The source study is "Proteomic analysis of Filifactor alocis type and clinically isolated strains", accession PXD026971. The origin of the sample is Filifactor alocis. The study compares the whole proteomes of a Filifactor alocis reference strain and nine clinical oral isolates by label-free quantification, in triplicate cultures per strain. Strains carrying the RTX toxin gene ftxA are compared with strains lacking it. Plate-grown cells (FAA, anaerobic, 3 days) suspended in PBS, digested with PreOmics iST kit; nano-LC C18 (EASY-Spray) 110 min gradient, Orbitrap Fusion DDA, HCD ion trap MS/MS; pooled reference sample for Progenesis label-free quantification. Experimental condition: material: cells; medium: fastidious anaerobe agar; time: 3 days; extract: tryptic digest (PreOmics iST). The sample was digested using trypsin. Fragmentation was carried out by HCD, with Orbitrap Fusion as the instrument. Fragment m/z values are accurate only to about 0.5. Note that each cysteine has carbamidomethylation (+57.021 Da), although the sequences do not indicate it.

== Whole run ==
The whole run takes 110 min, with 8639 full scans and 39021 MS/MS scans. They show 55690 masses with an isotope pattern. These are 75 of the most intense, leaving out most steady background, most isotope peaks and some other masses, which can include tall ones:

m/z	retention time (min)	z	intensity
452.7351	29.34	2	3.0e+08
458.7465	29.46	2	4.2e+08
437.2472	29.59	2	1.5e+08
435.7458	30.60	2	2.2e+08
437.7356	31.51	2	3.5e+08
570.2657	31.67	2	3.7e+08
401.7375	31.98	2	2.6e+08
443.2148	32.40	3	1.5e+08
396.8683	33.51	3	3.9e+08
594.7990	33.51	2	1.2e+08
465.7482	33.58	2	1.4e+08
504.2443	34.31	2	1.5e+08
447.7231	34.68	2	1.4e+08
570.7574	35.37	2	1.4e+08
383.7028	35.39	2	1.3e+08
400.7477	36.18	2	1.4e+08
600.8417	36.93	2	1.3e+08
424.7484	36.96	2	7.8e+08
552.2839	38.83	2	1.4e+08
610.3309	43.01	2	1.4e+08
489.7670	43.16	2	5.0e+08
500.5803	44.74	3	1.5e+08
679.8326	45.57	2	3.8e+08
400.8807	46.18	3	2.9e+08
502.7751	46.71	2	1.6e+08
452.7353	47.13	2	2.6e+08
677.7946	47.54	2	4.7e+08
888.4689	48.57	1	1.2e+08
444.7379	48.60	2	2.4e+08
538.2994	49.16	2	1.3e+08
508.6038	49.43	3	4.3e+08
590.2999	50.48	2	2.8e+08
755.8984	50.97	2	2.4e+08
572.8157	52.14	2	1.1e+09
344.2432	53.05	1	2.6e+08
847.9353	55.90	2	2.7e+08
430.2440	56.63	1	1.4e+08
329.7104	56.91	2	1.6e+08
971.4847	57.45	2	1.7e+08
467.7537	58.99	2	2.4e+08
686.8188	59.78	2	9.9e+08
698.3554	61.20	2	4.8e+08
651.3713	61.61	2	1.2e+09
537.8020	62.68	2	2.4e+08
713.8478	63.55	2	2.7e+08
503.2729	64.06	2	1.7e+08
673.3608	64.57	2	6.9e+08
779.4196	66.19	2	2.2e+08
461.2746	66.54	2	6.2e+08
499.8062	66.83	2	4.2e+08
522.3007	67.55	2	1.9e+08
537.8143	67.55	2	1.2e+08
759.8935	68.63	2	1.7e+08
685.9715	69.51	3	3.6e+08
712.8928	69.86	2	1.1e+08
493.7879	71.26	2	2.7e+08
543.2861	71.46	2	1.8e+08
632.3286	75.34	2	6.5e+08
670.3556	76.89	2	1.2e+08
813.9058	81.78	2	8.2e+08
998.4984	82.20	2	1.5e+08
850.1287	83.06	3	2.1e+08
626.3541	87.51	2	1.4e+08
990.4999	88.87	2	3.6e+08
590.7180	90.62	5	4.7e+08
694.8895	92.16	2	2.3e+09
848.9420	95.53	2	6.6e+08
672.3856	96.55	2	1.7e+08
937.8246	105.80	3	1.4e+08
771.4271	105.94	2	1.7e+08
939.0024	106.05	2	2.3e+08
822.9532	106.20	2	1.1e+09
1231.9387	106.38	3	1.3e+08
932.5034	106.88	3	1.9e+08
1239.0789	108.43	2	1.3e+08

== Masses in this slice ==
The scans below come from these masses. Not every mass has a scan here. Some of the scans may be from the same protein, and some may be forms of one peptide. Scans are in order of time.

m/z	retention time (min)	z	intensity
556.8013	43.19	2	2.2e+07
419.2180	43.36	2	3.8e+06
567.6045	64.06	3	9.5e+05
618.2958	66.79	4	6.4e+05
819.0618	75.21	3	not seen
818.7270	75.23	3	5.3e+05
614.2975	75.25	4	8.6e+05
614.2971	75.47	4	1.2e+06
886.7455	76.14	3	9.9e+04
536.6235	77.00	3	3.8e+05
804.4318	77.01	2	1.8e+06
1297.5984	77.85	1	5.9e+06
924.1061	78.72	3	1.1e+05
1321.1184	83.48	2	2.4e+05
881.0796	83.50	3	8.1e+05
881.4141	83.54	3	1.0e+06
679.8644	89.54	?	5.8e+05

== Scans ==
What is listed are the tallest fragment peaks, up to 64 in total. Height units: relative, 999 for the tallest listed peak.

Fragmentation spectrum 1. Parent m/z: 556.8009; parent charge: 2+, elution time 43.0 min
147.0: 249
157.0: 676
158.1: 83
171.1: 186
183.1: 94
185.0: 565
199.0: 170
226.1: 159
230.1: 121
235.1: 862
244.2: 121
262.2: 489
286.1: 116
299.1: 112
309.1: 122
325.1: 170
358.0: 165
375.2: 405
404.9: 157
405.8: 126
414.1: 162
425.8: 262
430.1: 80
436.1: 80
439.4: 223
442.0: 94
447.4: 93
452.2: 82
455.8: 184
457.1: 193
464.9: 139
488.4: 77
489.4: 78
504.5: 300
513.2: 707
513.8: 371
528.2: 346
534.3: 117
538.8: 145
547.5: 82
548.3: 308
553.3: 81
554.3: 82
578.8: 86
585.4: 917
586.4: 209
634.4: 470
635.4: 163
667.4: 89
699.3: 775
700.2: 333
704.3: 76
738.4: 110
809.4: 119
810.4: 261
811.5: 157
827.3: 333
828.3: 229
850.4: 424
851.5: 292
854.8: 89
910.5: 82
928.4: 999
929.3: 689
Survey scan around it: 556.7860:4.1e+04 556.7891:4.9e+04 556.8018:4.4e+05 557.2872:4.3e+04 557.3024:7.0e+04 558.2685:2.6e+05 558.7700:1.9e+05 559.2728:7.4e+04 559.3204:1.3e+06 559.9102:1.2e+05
Ranked matches:
1. SPTQNPLLDK, 99%
Peaks accounted for:
| m/z | ion |
|---|---|
| 147.0 | y1 |
| 157.0 | a2 |
| 185.0 | b2 |
| 244.2 | y2-H2O |
| 262.2 | y2 |
| 286.1 | b3 |
| 375.2 | y3 |
| 414.1 | b4 |
| 464.9 | y8++ |
| 488.4 | y4 |
| 513.2 | y9++ |
| 528.2 | b5 |
| 585.4 | y5 |
| 586.4 | y5 13C |
| 699.3 | y6 |
| 700.2 | y6 13C |
| 738.4 | b7 |
| 809.4 | y7-H2O |
| 810.4 | y7-NH3 |
| 811.5 | y7-NH3 13C |
| 827.3 | y7 |
| 828.3 | y7 13C |
| 910.5 | y8-H2O |
| 928.4 | y8 |
| 929.3 | y8 13C |

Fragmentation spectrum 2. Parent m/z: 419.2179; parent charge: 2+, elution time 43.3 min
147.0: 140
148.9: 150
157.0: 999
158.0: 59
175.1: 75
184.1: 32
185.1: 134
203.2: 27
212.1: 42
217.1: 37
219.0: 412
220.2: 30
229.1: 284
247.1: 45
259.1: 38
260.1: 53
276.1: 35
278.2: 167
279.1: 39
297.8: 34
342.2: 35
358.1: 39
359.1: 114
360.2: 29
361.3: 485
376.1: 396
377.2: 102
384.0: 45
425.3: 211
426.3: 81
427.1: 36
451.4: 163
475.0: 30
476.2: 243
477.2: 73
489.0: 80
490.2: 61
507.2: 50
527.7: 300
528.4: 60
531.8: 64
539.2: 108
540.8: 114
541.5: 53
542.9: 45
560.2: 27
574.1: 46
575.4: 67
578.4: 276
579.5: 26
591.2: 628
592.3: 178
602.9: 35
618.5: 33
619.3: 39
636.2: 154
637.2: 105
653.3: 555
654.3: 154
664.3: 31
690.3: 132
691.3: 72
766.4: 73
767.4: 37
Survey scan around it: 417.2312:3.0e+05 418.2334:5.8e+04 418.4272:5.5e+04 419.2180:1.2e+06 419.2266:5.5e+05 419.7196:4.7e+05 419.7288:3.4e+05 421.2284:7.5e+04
Ranked matches:
1. ALNNFMK, 95%
Peaks accounted for:
| m/z | ion |
|---|---|
| 147.0 | y1 |
| 157.0 | a2 |
| 185.1 | b2 |
| 260.1 | y2-H2O |
| 278.2 | y2 |
| 425.3 | y3 |
| 426.3 | y3 13C |
| 539.2 | y4 |
| 560.2 | b5 |
| 636.2 | y5-NH3 |
| 653.3 | y5 |
| 654.3 | y5 13C |
| 766.4 | y6 |
| 767.4 | y6 13C |

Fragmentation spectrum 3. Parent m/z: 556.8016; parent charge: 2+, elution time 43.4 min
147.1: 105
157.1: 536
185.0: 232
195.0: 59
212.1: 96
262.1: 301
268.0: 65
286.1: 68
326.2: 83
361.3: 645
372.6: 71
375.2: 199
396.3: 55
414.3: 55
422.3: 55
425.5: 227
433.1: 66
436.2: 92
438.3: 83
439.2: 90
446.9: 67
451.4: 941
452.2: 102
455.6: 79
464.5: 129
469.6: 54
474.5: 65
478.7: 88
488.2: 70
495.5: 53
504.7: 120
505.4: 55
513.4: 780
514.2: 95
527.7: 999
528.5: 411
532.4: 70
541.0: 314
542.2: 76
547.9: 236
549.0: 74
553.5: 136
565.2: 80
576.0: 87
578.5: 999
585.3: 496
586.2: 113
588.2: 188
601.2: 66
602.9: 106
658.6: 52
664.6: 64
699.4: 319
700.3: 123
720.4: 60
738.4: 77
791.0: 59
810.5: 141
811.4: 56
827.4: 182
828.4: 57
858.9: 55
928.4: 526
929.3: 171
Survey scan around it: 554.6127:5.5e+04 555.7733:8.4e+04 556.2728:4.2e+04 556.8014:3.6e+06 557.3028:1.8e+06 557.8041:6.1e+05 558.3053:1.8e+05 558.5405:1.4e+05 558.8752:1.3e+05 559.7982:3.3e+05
The same precursor as scan 1 and at about the same time. Recurring here: scan 1's y2, y3, y4, y5, y6, y7, y8 and y9++.
Ranked matches:
1. SPTQNPLLDK, 99%
Peaks accounted for:
| m/z | ion |
|---|---|
| 147.1 | y1 |
| 157.1 | a2 |
| 185.0 | b2 |
| 262.1 | y2 |
| 286.1 | b3 |
| 375.2 | y3 |
| 396.3 | b4-H2O |
| 488.2 | y4 |
| 513.4 | y9++ |
| 547.9 | parent-H2O++ |
| 585.3 | y5 |
| 586.2 | y5 13C |
| 699.4 | y6 |
| 700.3 | y6 13C |
| 720.4 | b7-H2O |
| 738.4 | b7 |
| 827.4 | y7 |
| 828.4 | y7 13C |
| 928.4 | y8 |
| 929.3 | y8 13C |

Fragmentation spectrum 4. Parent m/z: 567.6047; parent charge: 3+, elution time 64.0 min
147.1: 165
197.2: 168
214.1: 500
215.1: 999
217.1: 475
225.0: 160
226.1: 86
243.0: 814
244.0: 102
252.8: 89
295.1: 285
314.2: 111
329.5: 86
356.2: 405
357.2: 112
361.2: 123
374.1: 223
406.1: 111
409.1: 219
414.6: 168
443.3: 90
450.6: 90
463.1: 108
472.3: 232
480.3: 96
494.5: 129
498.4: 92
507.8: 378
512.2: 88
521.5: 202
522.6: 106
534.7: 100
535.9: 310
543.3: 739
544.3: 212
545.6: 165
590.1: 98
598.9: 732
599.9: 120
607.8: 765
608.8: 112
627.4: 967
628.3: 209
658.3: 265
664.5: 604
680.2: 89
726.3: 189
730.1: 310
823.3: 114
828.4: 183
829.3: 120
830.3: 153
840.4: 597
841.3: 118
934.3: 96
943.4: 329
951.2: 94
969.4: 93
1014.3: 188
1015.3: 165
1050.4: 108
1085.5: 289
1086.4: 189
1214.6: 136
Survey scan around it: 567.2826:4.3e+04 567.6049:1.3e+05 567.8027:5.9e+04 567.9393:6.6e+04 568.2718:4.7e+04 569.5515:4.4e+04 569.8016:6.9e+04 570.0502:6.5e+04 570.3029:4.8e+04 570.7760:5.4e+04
Ranked matches:
1. ELMLEAADGLHDCVK, 99%
Peaks accounted for:
| m/z | ion |
|---|---|
| 147.1 | y1 |
| 215.1 | a2 |
| 243.0 | b2 |
| 356.2 | b3-H2O |
| 357.2 | b3-H2O 13C |
| 374.1 | b3 |
| 406.1 | y3 |
| 414.6 | y7++ |
| 472.3 | y8++ |
| 507.8 | y9++ |
| 543.3 | y10++ |
| 598.9 | y11-H2O++ |
| 607.8 | y11++ |
| 658.3 | y5 |
| 664.5 | y12++ |
| 730.1 | y13++ |
| 828.4 | y7 |
| 829.3 | y7 13C |
| 943.4 | y8 |
| 1014.3 | y9 |
| 1085.5 | y10 |
| 1086.4 | y10 13C |
| 1214.6 | y11 |

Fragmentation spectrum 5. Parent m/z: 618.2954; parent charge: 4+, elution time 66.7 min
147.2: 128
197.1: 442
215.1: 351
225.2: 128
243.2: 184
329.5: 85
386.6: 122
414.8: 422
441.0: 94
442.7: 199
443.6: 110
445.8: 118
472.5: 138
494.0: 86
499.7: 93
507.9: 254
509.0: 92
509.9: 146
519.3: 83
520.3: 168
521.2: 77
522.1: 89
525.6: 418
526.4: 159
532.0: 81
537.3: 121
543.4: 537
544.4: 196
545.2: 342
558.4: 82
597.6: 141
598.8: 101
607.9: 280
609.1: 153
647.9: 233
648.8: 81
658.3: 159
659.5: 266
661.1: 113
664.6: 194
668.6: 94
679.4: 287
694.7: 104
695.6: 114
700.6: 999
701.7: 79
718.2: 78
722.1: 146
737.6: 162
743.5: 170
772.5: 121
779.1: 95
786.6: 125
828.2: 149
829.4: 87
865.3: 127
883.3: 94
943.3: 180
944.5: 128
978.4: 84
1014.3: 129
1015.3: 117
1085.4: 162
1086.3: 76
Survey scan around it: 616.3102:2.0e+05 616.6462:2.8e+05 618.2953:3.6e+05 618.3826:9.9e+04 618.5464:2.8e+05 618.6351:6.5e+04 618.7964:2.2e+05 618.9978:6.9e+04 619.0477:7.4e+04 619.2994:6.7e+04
Compared with scan 4, the neutral mass is about 769.36 Da heavier. Recurring here: that scan's y7++, y8, y9, y9++, y10, y10++, y11++ and y12++.
Ranked matches:
1. EIEPERELM[+15.9949]LEAADGLHDCVK, 99%
Peaks accounted for:
| m/z | ion |
|---|---|
| 147.2 | y1 |
| 215.1 | a2 |
| 243.2 | b2 |
| 414.8 | y7++ |
| 507.9 | y9++ |
| 543.4 | y10++ |
| 607.9 | y11++ |
| 658.3 | y5 |
| 664.6 | y12++ |
| 700.6 | y18+++ |
| 743.5 | y19+++ |
| 828.2 | y7 |
| 865.3 | b7-H2O |
| 883.3 | b7 |
| 943.3 | y8 |
| 944.5 | y8 13C |
| 978.4 | b8-H2O |
| 1014.3 | y9 |
| 1085.4 | y10 |
| 1086.3 | y10 13C |

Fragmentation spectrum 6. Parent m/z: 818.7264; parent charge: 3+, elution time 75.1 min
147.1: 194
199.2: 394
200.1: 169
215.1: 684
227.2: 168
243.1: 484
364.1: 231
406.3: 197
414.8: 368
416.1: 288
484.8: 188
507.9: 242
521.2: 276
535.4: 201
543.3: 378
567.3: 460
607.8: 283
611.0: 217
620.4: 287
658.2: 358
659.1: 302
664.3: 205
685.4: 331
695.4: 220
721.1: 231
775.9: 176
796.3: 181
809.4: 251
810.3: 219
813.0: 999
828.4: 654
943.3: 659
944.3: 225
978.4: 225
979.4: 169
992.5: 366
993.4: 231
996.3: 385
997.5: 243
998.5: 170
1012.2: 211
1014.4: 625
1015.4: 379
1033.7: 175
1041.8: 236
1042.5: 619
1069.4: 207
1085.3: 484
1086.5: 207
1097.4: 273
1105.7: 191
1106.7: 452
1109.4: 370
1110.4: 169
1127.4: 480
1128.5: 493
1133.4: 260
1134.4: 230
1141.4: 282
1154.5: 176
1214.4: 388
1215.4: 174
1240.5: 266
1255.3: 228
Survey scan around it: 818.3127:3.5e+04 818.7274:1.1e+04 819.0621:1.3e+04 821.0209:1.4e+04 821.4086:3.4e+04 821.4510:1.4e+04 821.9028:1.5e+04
Compared with scan 5, the neutral mass is about 16.00 Da lighter. Recurring here: scan 5's y7++, y8, y9, y9++, y10, y10++, y11++ and y12++.
Ranked matches:
1. EIEPERELMLEAADGLHDCVK, 99%
Peaks accounted for:
| m/z | ion |
|---|---|
| 147.1 | y1 |
| 215.1 | a2 |
| 243.1 | b2 |
| 406.3 | y3 |
| 414.8 | y7++ |
| 507.9 | y9++ |
| 521.2 | y4 |
| 543.3 | y10++ |
| 607.8 | y11++ |
| 658.2 | y5 |
| 664.3 | y12++ |
| 685.4 | b11++ |
| 721.1 | b12++ or y13-H2O++ |
| 775.9 | y20+++ |
| 828.4 | y7 |
| 943.3 | y8 |
| 944.3 | y8 13C |
| 978.4 | b8-H2O |
| 979.4 | b8-H2O 13C |
| 996.3 | b8 |
| 1014.4 | y9 |
| 1015.4 | y9 13C |
| 1042.5 | y18++ |
| 1085.3 | y10 |
| 1086.5 | y10 13C |
| 1097.4 | y19-H2O++ |
| 1106.7 | y19++ |
| 1109.4 | b9-H2O |
| 1127.4 | b9 |
| 1214.4 | y11 |
| 1215.4 | y11 13C |
| 1240.5 | b10 |

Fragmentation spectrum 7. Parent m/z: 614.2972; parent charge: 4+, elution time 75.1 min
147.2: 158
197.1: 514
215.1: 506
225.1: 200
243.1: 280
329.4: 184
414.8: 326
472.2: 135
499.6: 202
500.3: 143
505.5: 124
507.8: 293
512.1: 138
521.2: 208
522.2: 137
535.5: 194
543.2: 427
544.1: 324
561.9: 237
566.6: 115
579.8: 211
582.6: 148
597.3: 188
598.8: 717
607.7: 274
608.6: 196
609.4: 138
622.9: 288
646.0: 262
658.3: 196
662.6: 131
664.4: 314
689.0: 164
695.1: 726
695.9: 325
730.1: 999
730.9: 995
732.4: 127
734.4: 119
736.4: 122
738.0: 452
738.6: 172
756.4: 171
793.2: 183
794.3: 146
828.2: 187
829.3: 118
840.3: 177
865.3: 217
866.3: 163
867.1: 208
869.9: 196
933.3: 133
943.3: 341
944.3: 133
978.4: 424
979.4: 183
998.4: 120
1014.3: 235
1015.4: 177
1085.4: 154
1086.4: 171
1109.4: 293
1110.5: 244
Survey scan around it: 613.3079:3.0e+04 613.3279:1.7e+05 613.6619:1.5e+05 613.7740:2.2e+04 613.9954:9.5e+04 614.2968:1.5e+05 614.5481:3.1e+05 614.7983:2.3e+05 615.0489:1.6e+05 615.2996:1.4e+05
The same neutral mass as scan 6, at another charge and at about the same time. The peaks in common include that scan's y7++, y8, y9, y9++, y10, y10++, y11++ and y12++.
Ranked matches:
1. EIEPERELMLEAADGLHDCVK, 99%
Peaks accounted for:
| m/z | ion |
|---|---|
| 147.2 | y1 |
| 215.1 | a2 |
| 243.1 | b2 |
| 414.8 | y7++ |
| 472.2 | y8++ |
| 507.8 | y9++ |
| 521.2 | y4 |
| 543.2 | y10++ |
| 607.7 | y11++ |
| 658.3 | y5 |
| 664.4 | y12++ |
| 695.1 | y18+++ |
| 730.1 | y13++ |
| 738.0 | y19+++ |
| 756.4 | b13++ |
| 828.2 | y7 |
| 829.3 | y7 13C |
| 865.3 | b7-H2O |
| 943.3 | y8 |
| 944.3 | y8 13C |
| 978.4 | b8-H2O |
| 979.4 | b8-H2O 13C |
| 1014.3 | y9 |
| 1015.4 | y9 13C |
| 1085.4 | y10 |
| 1109.4 | b9-H2O |

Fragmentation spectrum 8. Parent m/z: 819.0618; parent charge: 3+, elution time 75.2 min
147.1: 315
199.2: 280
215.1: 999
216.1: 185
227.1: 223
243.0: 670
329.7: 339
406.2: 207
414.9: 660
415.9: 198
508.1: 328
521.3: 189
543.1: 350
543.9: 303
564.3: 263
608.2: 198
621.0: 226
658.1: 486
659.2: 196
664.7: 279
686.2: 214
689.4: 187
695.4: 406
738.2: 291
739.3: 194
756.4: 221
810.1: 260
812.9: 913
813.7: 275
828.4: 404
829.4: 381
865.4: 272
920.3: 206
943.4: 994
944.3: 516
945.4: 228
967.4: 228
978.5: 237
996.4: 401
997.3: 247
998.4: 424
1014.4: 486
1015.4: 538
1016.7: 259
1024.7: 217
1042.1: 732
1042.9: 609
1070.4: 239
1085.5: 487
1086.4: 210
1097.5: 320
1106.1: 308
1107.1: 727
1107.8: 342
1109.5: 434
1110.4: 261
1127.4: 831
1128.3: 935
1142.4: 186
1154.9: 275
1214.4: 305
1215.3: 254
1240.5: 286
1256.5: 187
Ranked matches:
1. EIEPERELMLEAADGLHDCVK picked at isotope +1, 99%
Peaks accounted for:
| m/z | ion |
|---|---|
| 147.1 | y1 |
| 215.1 | a2 |
| 243.0 | b2 |
| 329.7 | y5++ |
| 406.2 | y3 |
| 521.3 | y4 |
| 543.1 | y10++ |
| 564.3 | b9++ |
| 608.2 | y11++ |
| 621.0 | b10++ |
| 658.1 | y5 |
| 659.2 | y5 13C |
| 664.7 | y12++ |
| 738.2 | y19+++ |
| 756.4 | b13++ |
| 812.9 | parent-H2O+++ |
| 828.4 | y7 |
| 865.4 | b7-H2O |
| 920.3 | y16-NH3++ or y16-H2O++ |
| 943.4 | y8 |
| 944.3 | y8 13C |
| 967.4 | b17++ |
| 978.5 | b8-H2O |
| 996.4 | b8 |
| 997.3 | b8 13C |
| 1014.4 | y9 |
| 1024.7 | b18++ |
| 1042.1 | y18++ |
| 1085.5 | y10 |
| 1086.4 | y10 13C |
| 1109.5 | b9-H2O |
| 1127.4 | b9 |
| 1214.4 | y11 |
| 1215.3 | y11 13C |
| 1240.5 | b10 |

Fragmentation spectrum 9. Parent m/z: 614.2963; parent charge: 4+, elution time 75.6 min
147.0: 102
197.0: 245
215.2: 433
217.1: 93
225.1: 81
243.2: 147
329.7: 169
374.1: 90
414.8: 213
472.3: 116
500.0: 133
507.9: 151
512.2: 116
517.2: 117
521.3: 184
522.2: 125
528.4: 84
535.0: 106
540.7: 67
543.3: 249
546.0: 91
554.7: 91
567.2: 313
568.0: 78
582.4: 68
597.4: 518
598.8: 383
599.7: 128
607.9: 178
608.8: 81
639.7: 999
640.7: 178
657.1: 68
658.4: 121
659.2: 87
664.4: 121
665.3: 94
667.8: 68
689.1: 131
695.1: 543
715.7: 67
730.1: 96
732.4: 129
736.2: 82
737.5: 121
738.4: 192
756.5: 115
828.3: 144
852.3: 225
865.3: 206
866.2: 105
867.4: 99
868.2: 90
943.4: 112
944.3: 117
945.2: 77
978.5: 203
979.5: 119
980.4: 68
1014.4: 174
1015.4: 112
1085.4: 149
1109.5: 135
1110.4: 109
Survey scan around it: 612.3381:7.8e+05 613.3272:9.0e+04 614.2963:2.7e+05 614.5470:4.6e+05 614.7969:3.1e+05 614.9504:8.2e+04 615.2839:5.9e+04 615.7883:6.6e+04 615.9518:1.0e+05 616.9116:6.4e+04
Same neutral mass as scan 6, at another charge. Shared peaks include that scan's y7++, y8, y9, y9++, y10, y10++, y11++ and y12++.
Ranked matches:
1. EIEPERELMLEAADGLHDCVK, 99%
Peaks accounted for:
| m/z | ion |
|---|---|
| 147.0 | y1 |
| 215.2 | a2 |
| 225.1 | b2-H2O |
| 243.2 | b2 |
| 329.7 | y5++ |
| 414.8 | y7++ |
| 472.3 | y8++ |
| 507.9 | y9++ |
| 521.3 | y4 |
| 543.3 | y10++ |
| 598.8 | y11-H2O++ |
| 607.9 | y11++ |
| 658.4 | y5 |
| 664.4 | y12++ |
| 695.1 | y18+++ |
| 730.1 | y13++ |
| 736.2 | b6-H2O |
| 756.5 | b13++ |
| 828.3 | y7 |
| 865.3 | b7-H2O |
| 866.2 | b7-H2O 13C |
| 943.4 | y8 |
| 1014.4 | y9 |
| 1015.4 | y9 13C |
| 1085.4 | y10 |
| 1109.5 | b9-H2O |
| 1110.4 | b9-H2O 13C |

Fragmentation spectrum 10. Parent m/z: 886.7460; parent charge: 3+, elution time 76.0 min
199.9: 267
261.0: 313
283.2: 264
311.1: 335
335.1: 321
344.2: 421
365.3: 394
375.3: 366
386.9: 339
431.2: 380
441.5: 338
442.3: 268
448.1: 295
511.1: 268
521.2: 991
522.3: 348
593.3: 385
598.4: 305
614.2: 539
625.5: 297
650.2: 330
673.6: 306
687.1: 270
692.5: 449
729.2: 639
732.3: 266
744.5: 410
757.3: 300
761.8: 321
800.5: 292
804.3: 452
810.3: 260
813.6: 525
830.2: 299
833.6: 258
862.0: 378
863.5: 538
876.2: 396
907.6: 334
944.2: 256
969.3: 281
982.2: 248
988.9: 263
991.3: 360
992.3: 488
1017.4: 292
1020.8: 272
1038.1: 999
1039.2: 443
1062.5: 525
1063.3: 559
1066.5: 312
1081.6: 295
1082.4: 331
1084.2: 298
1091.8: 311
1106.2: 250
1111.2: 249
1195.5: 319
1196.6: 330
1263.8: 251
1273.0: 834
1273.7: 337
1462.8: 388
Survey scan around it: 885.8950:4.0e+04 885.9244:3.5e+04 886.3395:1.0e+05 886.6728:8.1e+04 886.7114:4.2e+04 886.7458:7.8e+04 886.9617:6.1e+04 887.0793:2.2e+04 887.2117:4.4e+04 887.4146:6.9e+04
Ranked matches:
1. NGYLIEGM[+15.9949]GCPGGCIAGAGTLAPYNK picked at isotope +1, 85%
2. NGYLIEGMGCP[+15.9949]GGCIAGAGTLAPYNK picked at isotope +1, 5%
Same sequence; the site is what is uncertain.
Peaks accounted for, taking the likeliest candidate:
| m/z | ion |
|---|---|
| 261.0 | y2 |
| 335.1 | b3 |
| 448.1 | b4 |
| 521.2 | y4 |
| 522.3 | y4 13C |
| 833.6 | b16++ |
| 863.5 | y8 |
| 991.3 | y10 |
| 1062.5 | y11 |
| 1111.2 | b10 |

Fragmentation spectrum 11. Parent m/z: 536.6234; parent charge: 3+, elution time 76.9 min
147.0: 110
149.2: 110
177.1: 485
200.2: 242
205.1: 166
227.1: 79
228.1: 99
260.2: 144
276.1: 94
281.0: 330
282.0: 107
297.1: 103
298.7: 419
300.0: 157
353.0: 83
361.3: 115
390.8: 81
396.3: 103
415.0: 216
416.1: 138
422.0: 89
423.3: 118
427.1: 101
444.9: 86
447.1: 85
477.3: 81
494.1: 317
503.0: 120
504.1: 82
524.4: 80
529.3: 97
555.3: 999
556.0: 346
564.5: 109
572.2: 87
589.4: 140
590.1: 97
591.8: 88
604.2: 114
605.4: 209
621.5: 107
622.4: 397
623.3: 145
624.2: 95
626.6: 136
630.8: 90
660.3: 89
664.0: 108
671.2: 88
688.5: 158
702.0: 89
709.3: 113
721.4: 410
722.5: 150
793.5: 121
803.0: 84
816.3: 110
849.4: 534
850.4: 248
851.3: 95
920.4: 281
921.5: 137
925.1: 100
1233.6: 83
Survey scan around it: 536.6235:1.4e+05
Ranked matches:
1. GFAQAGGVAGAVQAYIK, 99%
Peaks accounted for:
| m/z | ion |
|---|---|
| 147.0 | y1 |
| 177.1 | a2 |
| 205.1 | b2 |
| 260.2 | y2 |
| 276.1 | b3 |
| 361.3 | y6++ |
| 423.3 | y3 |
| 477.3 | y4-NH3 |
| 494.1 | y4 or b12++ |
| 572.2 | b7-NH3 |
| 589.4 | b7 |
| 604.2 | y5-H2O |
| 605.4 | y5-NH3 |
| 622.4 | y5 |
| 623.3 | y5 13C |
| 688.5 | b8 |
| 721.4 | y6 |
| 722.5 | y6 13C |
| 816.3 | b10 |
| 849.4 | y8 |
| 850.4 | y8 13C |
| 920.4 | y9 |
| 921.5 | y9 13C |

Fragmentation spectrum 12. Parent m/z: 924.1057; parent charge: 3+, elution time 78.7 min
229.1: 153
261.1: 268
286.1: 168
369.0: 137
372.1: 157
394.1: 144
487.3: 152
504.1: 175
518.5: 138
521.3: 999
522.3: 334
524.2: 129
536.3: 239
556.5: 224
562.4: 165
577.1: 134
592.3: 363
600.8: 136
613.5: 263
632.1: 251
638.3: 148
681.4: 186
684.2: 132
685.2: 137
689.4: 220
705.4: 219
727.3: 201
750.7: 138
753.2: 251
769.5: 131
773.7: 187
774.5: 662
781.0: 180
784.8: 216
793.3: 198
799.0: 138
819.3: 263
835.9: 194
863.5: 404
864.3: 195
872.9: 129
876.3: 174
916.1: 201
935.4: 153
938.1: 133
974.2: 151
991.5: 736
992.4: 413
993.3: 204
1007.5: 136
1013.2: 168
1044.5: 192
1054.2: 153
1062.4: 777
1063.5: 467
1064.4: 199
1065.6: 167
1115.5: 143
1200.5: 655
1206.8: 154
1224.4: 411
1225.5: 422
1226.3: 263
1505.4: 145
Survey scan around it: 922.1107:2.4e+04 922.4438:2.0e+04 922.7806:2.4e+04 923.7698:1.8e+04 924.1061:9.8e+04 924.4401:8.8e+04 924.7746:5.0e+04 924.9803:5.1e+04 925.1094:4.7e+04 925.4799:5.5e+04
Ranked matches:
1. KN[+0.9840]GYLIEGMGCPGGCIAGAGTLAPYNK, 90%
Peaks accounted for:
| m/z | ion |
|---|---|
| 261.1 | y2 |
| 521.3 | y4 |
| 522.3 | y4 13C |
| 592.3 | y5 |
| 705.4 | y6 |
| 773.7 | y16++ |
| 863.5 | y8 |
| 864.3 | y8 13C |
| 876.3 | b8 |
| 991.5 | y10 |
| 992.4 | y10 13C |
| 1007.5 | b9 |
| 1062.4 | y11 |
| 1063.5 | y11 13C |
| 1224.4 | b11 |

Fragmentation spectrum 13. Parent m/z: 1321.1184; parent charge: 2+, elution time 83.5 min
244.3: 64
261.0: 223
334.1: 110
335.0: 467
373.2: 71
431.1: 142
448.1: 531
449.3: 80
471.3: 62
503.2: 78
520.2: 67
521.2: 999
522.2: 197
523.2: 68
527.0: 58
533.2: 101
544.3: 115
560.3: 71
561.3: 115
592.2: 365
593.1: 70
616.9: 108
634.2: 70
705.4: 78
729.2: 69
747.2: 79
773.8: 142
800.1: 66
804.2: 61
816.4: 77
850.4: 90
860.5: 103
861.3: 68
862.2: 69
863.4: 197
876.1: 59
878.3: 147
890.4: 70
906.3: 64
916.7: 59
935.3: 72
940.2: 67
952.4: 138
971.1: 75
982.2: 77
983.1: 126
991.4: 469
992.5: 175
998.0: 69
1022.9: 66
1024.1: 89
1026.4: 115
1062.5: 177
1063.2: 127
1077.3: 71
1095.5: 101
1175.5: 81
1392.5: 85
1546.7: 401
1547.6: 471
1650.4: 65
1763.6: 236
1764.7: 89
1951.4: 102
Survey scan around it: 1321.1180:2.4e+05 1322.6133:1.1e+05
Against scan 12, the neutral mass is about 129.07 Da lighter. The peaks in common include scan 12's y2, y4, y5, y6, y8, y10, y11 and y16++. Moved by the same mass: that scan's b8 to 747.2 (b7 here), b9 to 878.3 (b8 here), b11 to 1095.5 (b10 here).
Ranked matches:
1. NGYLIEGMGCPGGCIAGAGTLAPYNK, 99%
Peaks accounted for:
| m/z | ion |
|---|---|
| 261.0 | y2 |
| 335.0 | b3 |
| 431.1 | b4-NH3 |
| 448.1 | b4 |
| 503.2 | y4-H2O |
| 521.2 | y4 |
| 522.2 | y4 13C |
| 533.2 | a5 |
| 544.3 | b5-NH3 |
| 561.3 | b5 |
| 592.2 | y5 |
| 593.1 | y5 13C |
| 705.4 | y6 |
| 729.2 | b7-H2O |
| 747.2 | b7 |
| 773.8 | y16++ |
| 850.4 | a8 |
| 863.4 | y8 |
| 878.3 | b8 |
| 935.3 | b9 |
| 991.4 | y10 |
| 992.5 | y10 13C |
| 1062.5 | y11 |
| 1077.3 | b10-H2O |
| 1095.5 | b10 |
| 1175.5 | y12 |
| 1392.5 | y14 |
| 1546.7 | y16 |
| 1547.6 | y16 13C |
| 1763.6 | y18 |
| 1764.7 | y18 13C |

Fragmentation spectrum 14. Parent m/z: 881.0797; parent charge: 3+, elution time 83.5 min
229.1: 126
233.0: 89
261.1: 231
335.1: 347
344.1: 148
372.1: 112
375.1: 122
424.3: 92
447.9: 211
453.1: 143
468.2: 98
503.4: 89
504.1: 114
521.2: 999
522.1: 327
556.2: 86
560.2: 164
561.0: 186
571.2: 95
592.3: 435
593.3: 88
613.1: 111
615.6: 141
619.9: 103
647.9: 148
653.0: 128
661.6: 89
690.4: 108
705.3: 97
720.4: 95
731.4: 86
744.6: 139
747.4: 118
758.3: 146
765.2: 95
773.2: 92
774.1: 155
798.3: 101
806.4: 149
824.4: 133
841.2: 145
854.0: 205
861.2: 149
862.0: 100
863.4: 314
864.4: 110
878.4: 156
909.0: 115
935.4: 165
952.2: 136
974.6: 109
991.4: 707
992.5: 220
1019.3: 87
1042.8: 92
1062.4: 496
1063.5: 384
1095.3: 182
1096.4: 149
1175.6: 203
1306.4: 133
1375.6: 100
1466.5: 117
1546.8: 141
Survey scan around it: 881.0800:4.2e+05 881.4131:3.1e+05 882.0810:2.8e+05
Same neutral mass as scan 13, in a different charge state and at about the same time. The peaks in common include that scan's y5, y6, y8, y10, y11, y12, y16 and y16++.
Ranked matches:
1. NGYLIEGMGCPGGCIAGAGTLAPYNK, 99%
Peaks accounted for:
| m/z | ion |
|---|---|
| 261.1 | y2 |
| 335.1 | b3 |
| 424.3 | y3 |
| 504.1 | y4-NH3 |
| 521.2 | y4 |
| 522.1 | y4 13C |
| 561.0 | b5 |
| 592.3 | y5 |
| 593.3 | y5 13C |
| 690.4 | b6 |
| 705.3 | y6 |
| 747.4 | b7 |
| 774.1 | y16++ |
| 806.4 | y7 |
| 854.0 | y17++ |
| 863.4 | y8 |
| 864.4 | y8 13C |
| 878.4 | b8 |
| 935.4 | b9 |
| 991.4 | y10 |
| 992.5 | y10 13C |
| 1062.4 | y11 |
| 1063.5 | y11 13C |
| 1095.3 | b10 |
| 1096.4 | b10 13C |
| 1175.6 | y12 |
| 1306.4 | b13 |
| 1466.5 | b14 |
| 1546.8 | y16 |

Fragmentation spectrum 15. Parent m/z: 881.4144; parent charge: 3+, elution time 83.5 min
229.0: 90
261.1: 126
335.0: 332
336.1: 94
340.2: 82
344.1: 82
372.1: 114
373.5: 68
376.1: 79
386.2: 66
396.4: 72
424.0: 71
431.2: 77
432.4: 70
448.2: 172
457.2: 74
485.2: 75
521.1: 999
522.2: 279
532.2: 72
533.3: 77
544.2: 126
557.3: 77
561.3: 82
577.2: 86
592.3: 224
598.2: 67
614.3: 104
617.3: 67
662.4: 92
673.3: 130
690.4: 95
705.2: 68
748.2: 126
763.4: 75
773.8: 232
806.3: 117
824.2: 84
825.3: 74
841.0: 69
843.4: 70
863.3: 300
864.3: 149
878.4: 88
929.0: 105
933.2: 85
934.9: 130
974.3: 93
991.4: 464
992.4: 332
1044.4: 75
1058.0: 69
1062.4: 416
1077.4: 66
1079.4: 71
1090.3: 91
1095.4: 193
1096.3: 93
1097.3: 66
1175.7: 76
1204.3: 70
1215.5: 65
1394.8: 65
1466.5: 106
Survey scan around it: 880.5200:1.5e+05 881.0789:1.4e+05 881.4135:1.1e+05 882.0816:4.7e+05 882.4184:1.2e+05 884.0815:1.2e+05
Ranked matches:
1. NGYLIEGMGCPGGCIAGAGTLAPYNK picked at isotope +1, 99%
Peaks accounted for:
| m/z | ion |
|---|---|
| 261.1 | y2 |
| 335.0 | b3 |
| 448.2 | b4 |
| 521.1 | y4 |
| 522.2 | y4 13C |
| 533.3 | a5 |
| 544.2 | b5-NH3 |
| 561.3 | b5 |
| 592.3 | y5 |
| 662.4 | a6 |
| 673.3 | b6-NH3 |
| 690.4 | b6 |
| 705.2 | y6 |
| 773.8 | y16++ |
| 806.3 | y7 |
| 863.3 | y8 |
| 864.3 | y8 13C |
| 878.4 | b8 |
| 991.4 | y10 |
| 992.4 | y10 13C |
| 1044.4 | y11-H2O |
| 1062.4 | y11 |
| 1077.4 | b10-H2O |
| 1095.4 | b10 |
| 1096.3 | b10 13C |
| 1175.7 | y12 |
| 1466.5 | b14 |

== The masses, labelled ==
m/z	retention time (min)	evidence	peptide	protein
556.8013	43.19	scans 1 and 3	SPTQNPLLDK	4Fe-4S binding domain protein (D6GSP3)
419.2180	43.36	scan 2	ALNNFMK	4Fe-4S binding domain protein (D6GSP3)
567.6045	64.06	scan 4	ELMLEAADGLHDCVK	4Fe-4S binding domain protein (D6GSP3)
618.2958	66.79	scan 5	EIEPERELM[+15.9949]LEAADGLHDCVK	4Fe-4S binding domain protein (D6GSP3)
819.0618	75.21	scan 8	EIEPERELMLEAADGLHDCVK picked at isotope +1	4Fe-4S binding domain protein (D6GSP3)
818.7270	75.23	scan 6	EIEPERELMLEAADGLHDCVK	4Fe-4S binding domain protein (D6GSP3)
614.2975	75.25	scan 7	EIEPERELMLEAADGLHDCVK	4Fe-4S binding domain protein (D6GSP3)
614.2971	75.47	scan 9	EIEPERELMLEAADGLHDCVK	4Fe-4S binding domain protein (D6GSP3)
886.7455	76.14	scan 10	NGYLIEGM[+15.9949]GCPGGCIAGAGTLAPYNK picked at isotope +1 (site uncertain)	4Fe-4S binding domain protein (D6GSP3)
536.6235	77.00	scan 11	GFAQAGGVAGAVQAYIK	4Fe-4S binding domain protein (D6GSP3)
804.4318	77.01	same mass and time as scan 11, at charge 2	GFAQAGGVAGAVQAYIK	4Fe-4S binding domain protein (D6GSP3)
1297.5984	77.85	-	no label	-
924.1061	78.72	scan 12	KN[+0.9840]GYLIEGMGCPGGCIAGAGTLAPYNK	4Fe-4S binding domain protein (D6GSP3)
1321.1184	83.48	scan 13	NGYLIEGMGCPGGCIAGAGTLAPYNK	4Fe-4S binding domain protein (D6GSP3)
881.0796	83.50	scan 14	NGYLIEGMGCPGGCIAGAGTLAPYNK	4Fe-4S binding domain protein (D6GSP3)
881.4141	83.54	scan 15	NGYLIEGMGCPGGCIAGAGTLAPYNK picked at isotope +1	4Fe-4S binding domain protein (D6GSP3)
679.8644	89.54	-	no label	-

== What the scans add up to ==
- Scans 1, 2, 3, 4, 5, 6, 7, 8, 9, 10, 11, 12, 13, 14 and 15: 7 peptides of 4Fe-4S binding domain protein (HMPREF0389_01130, D6GSP3). These scans cover residues 400-437, 447-473, 477-483 and 489-498 of its 498 residues.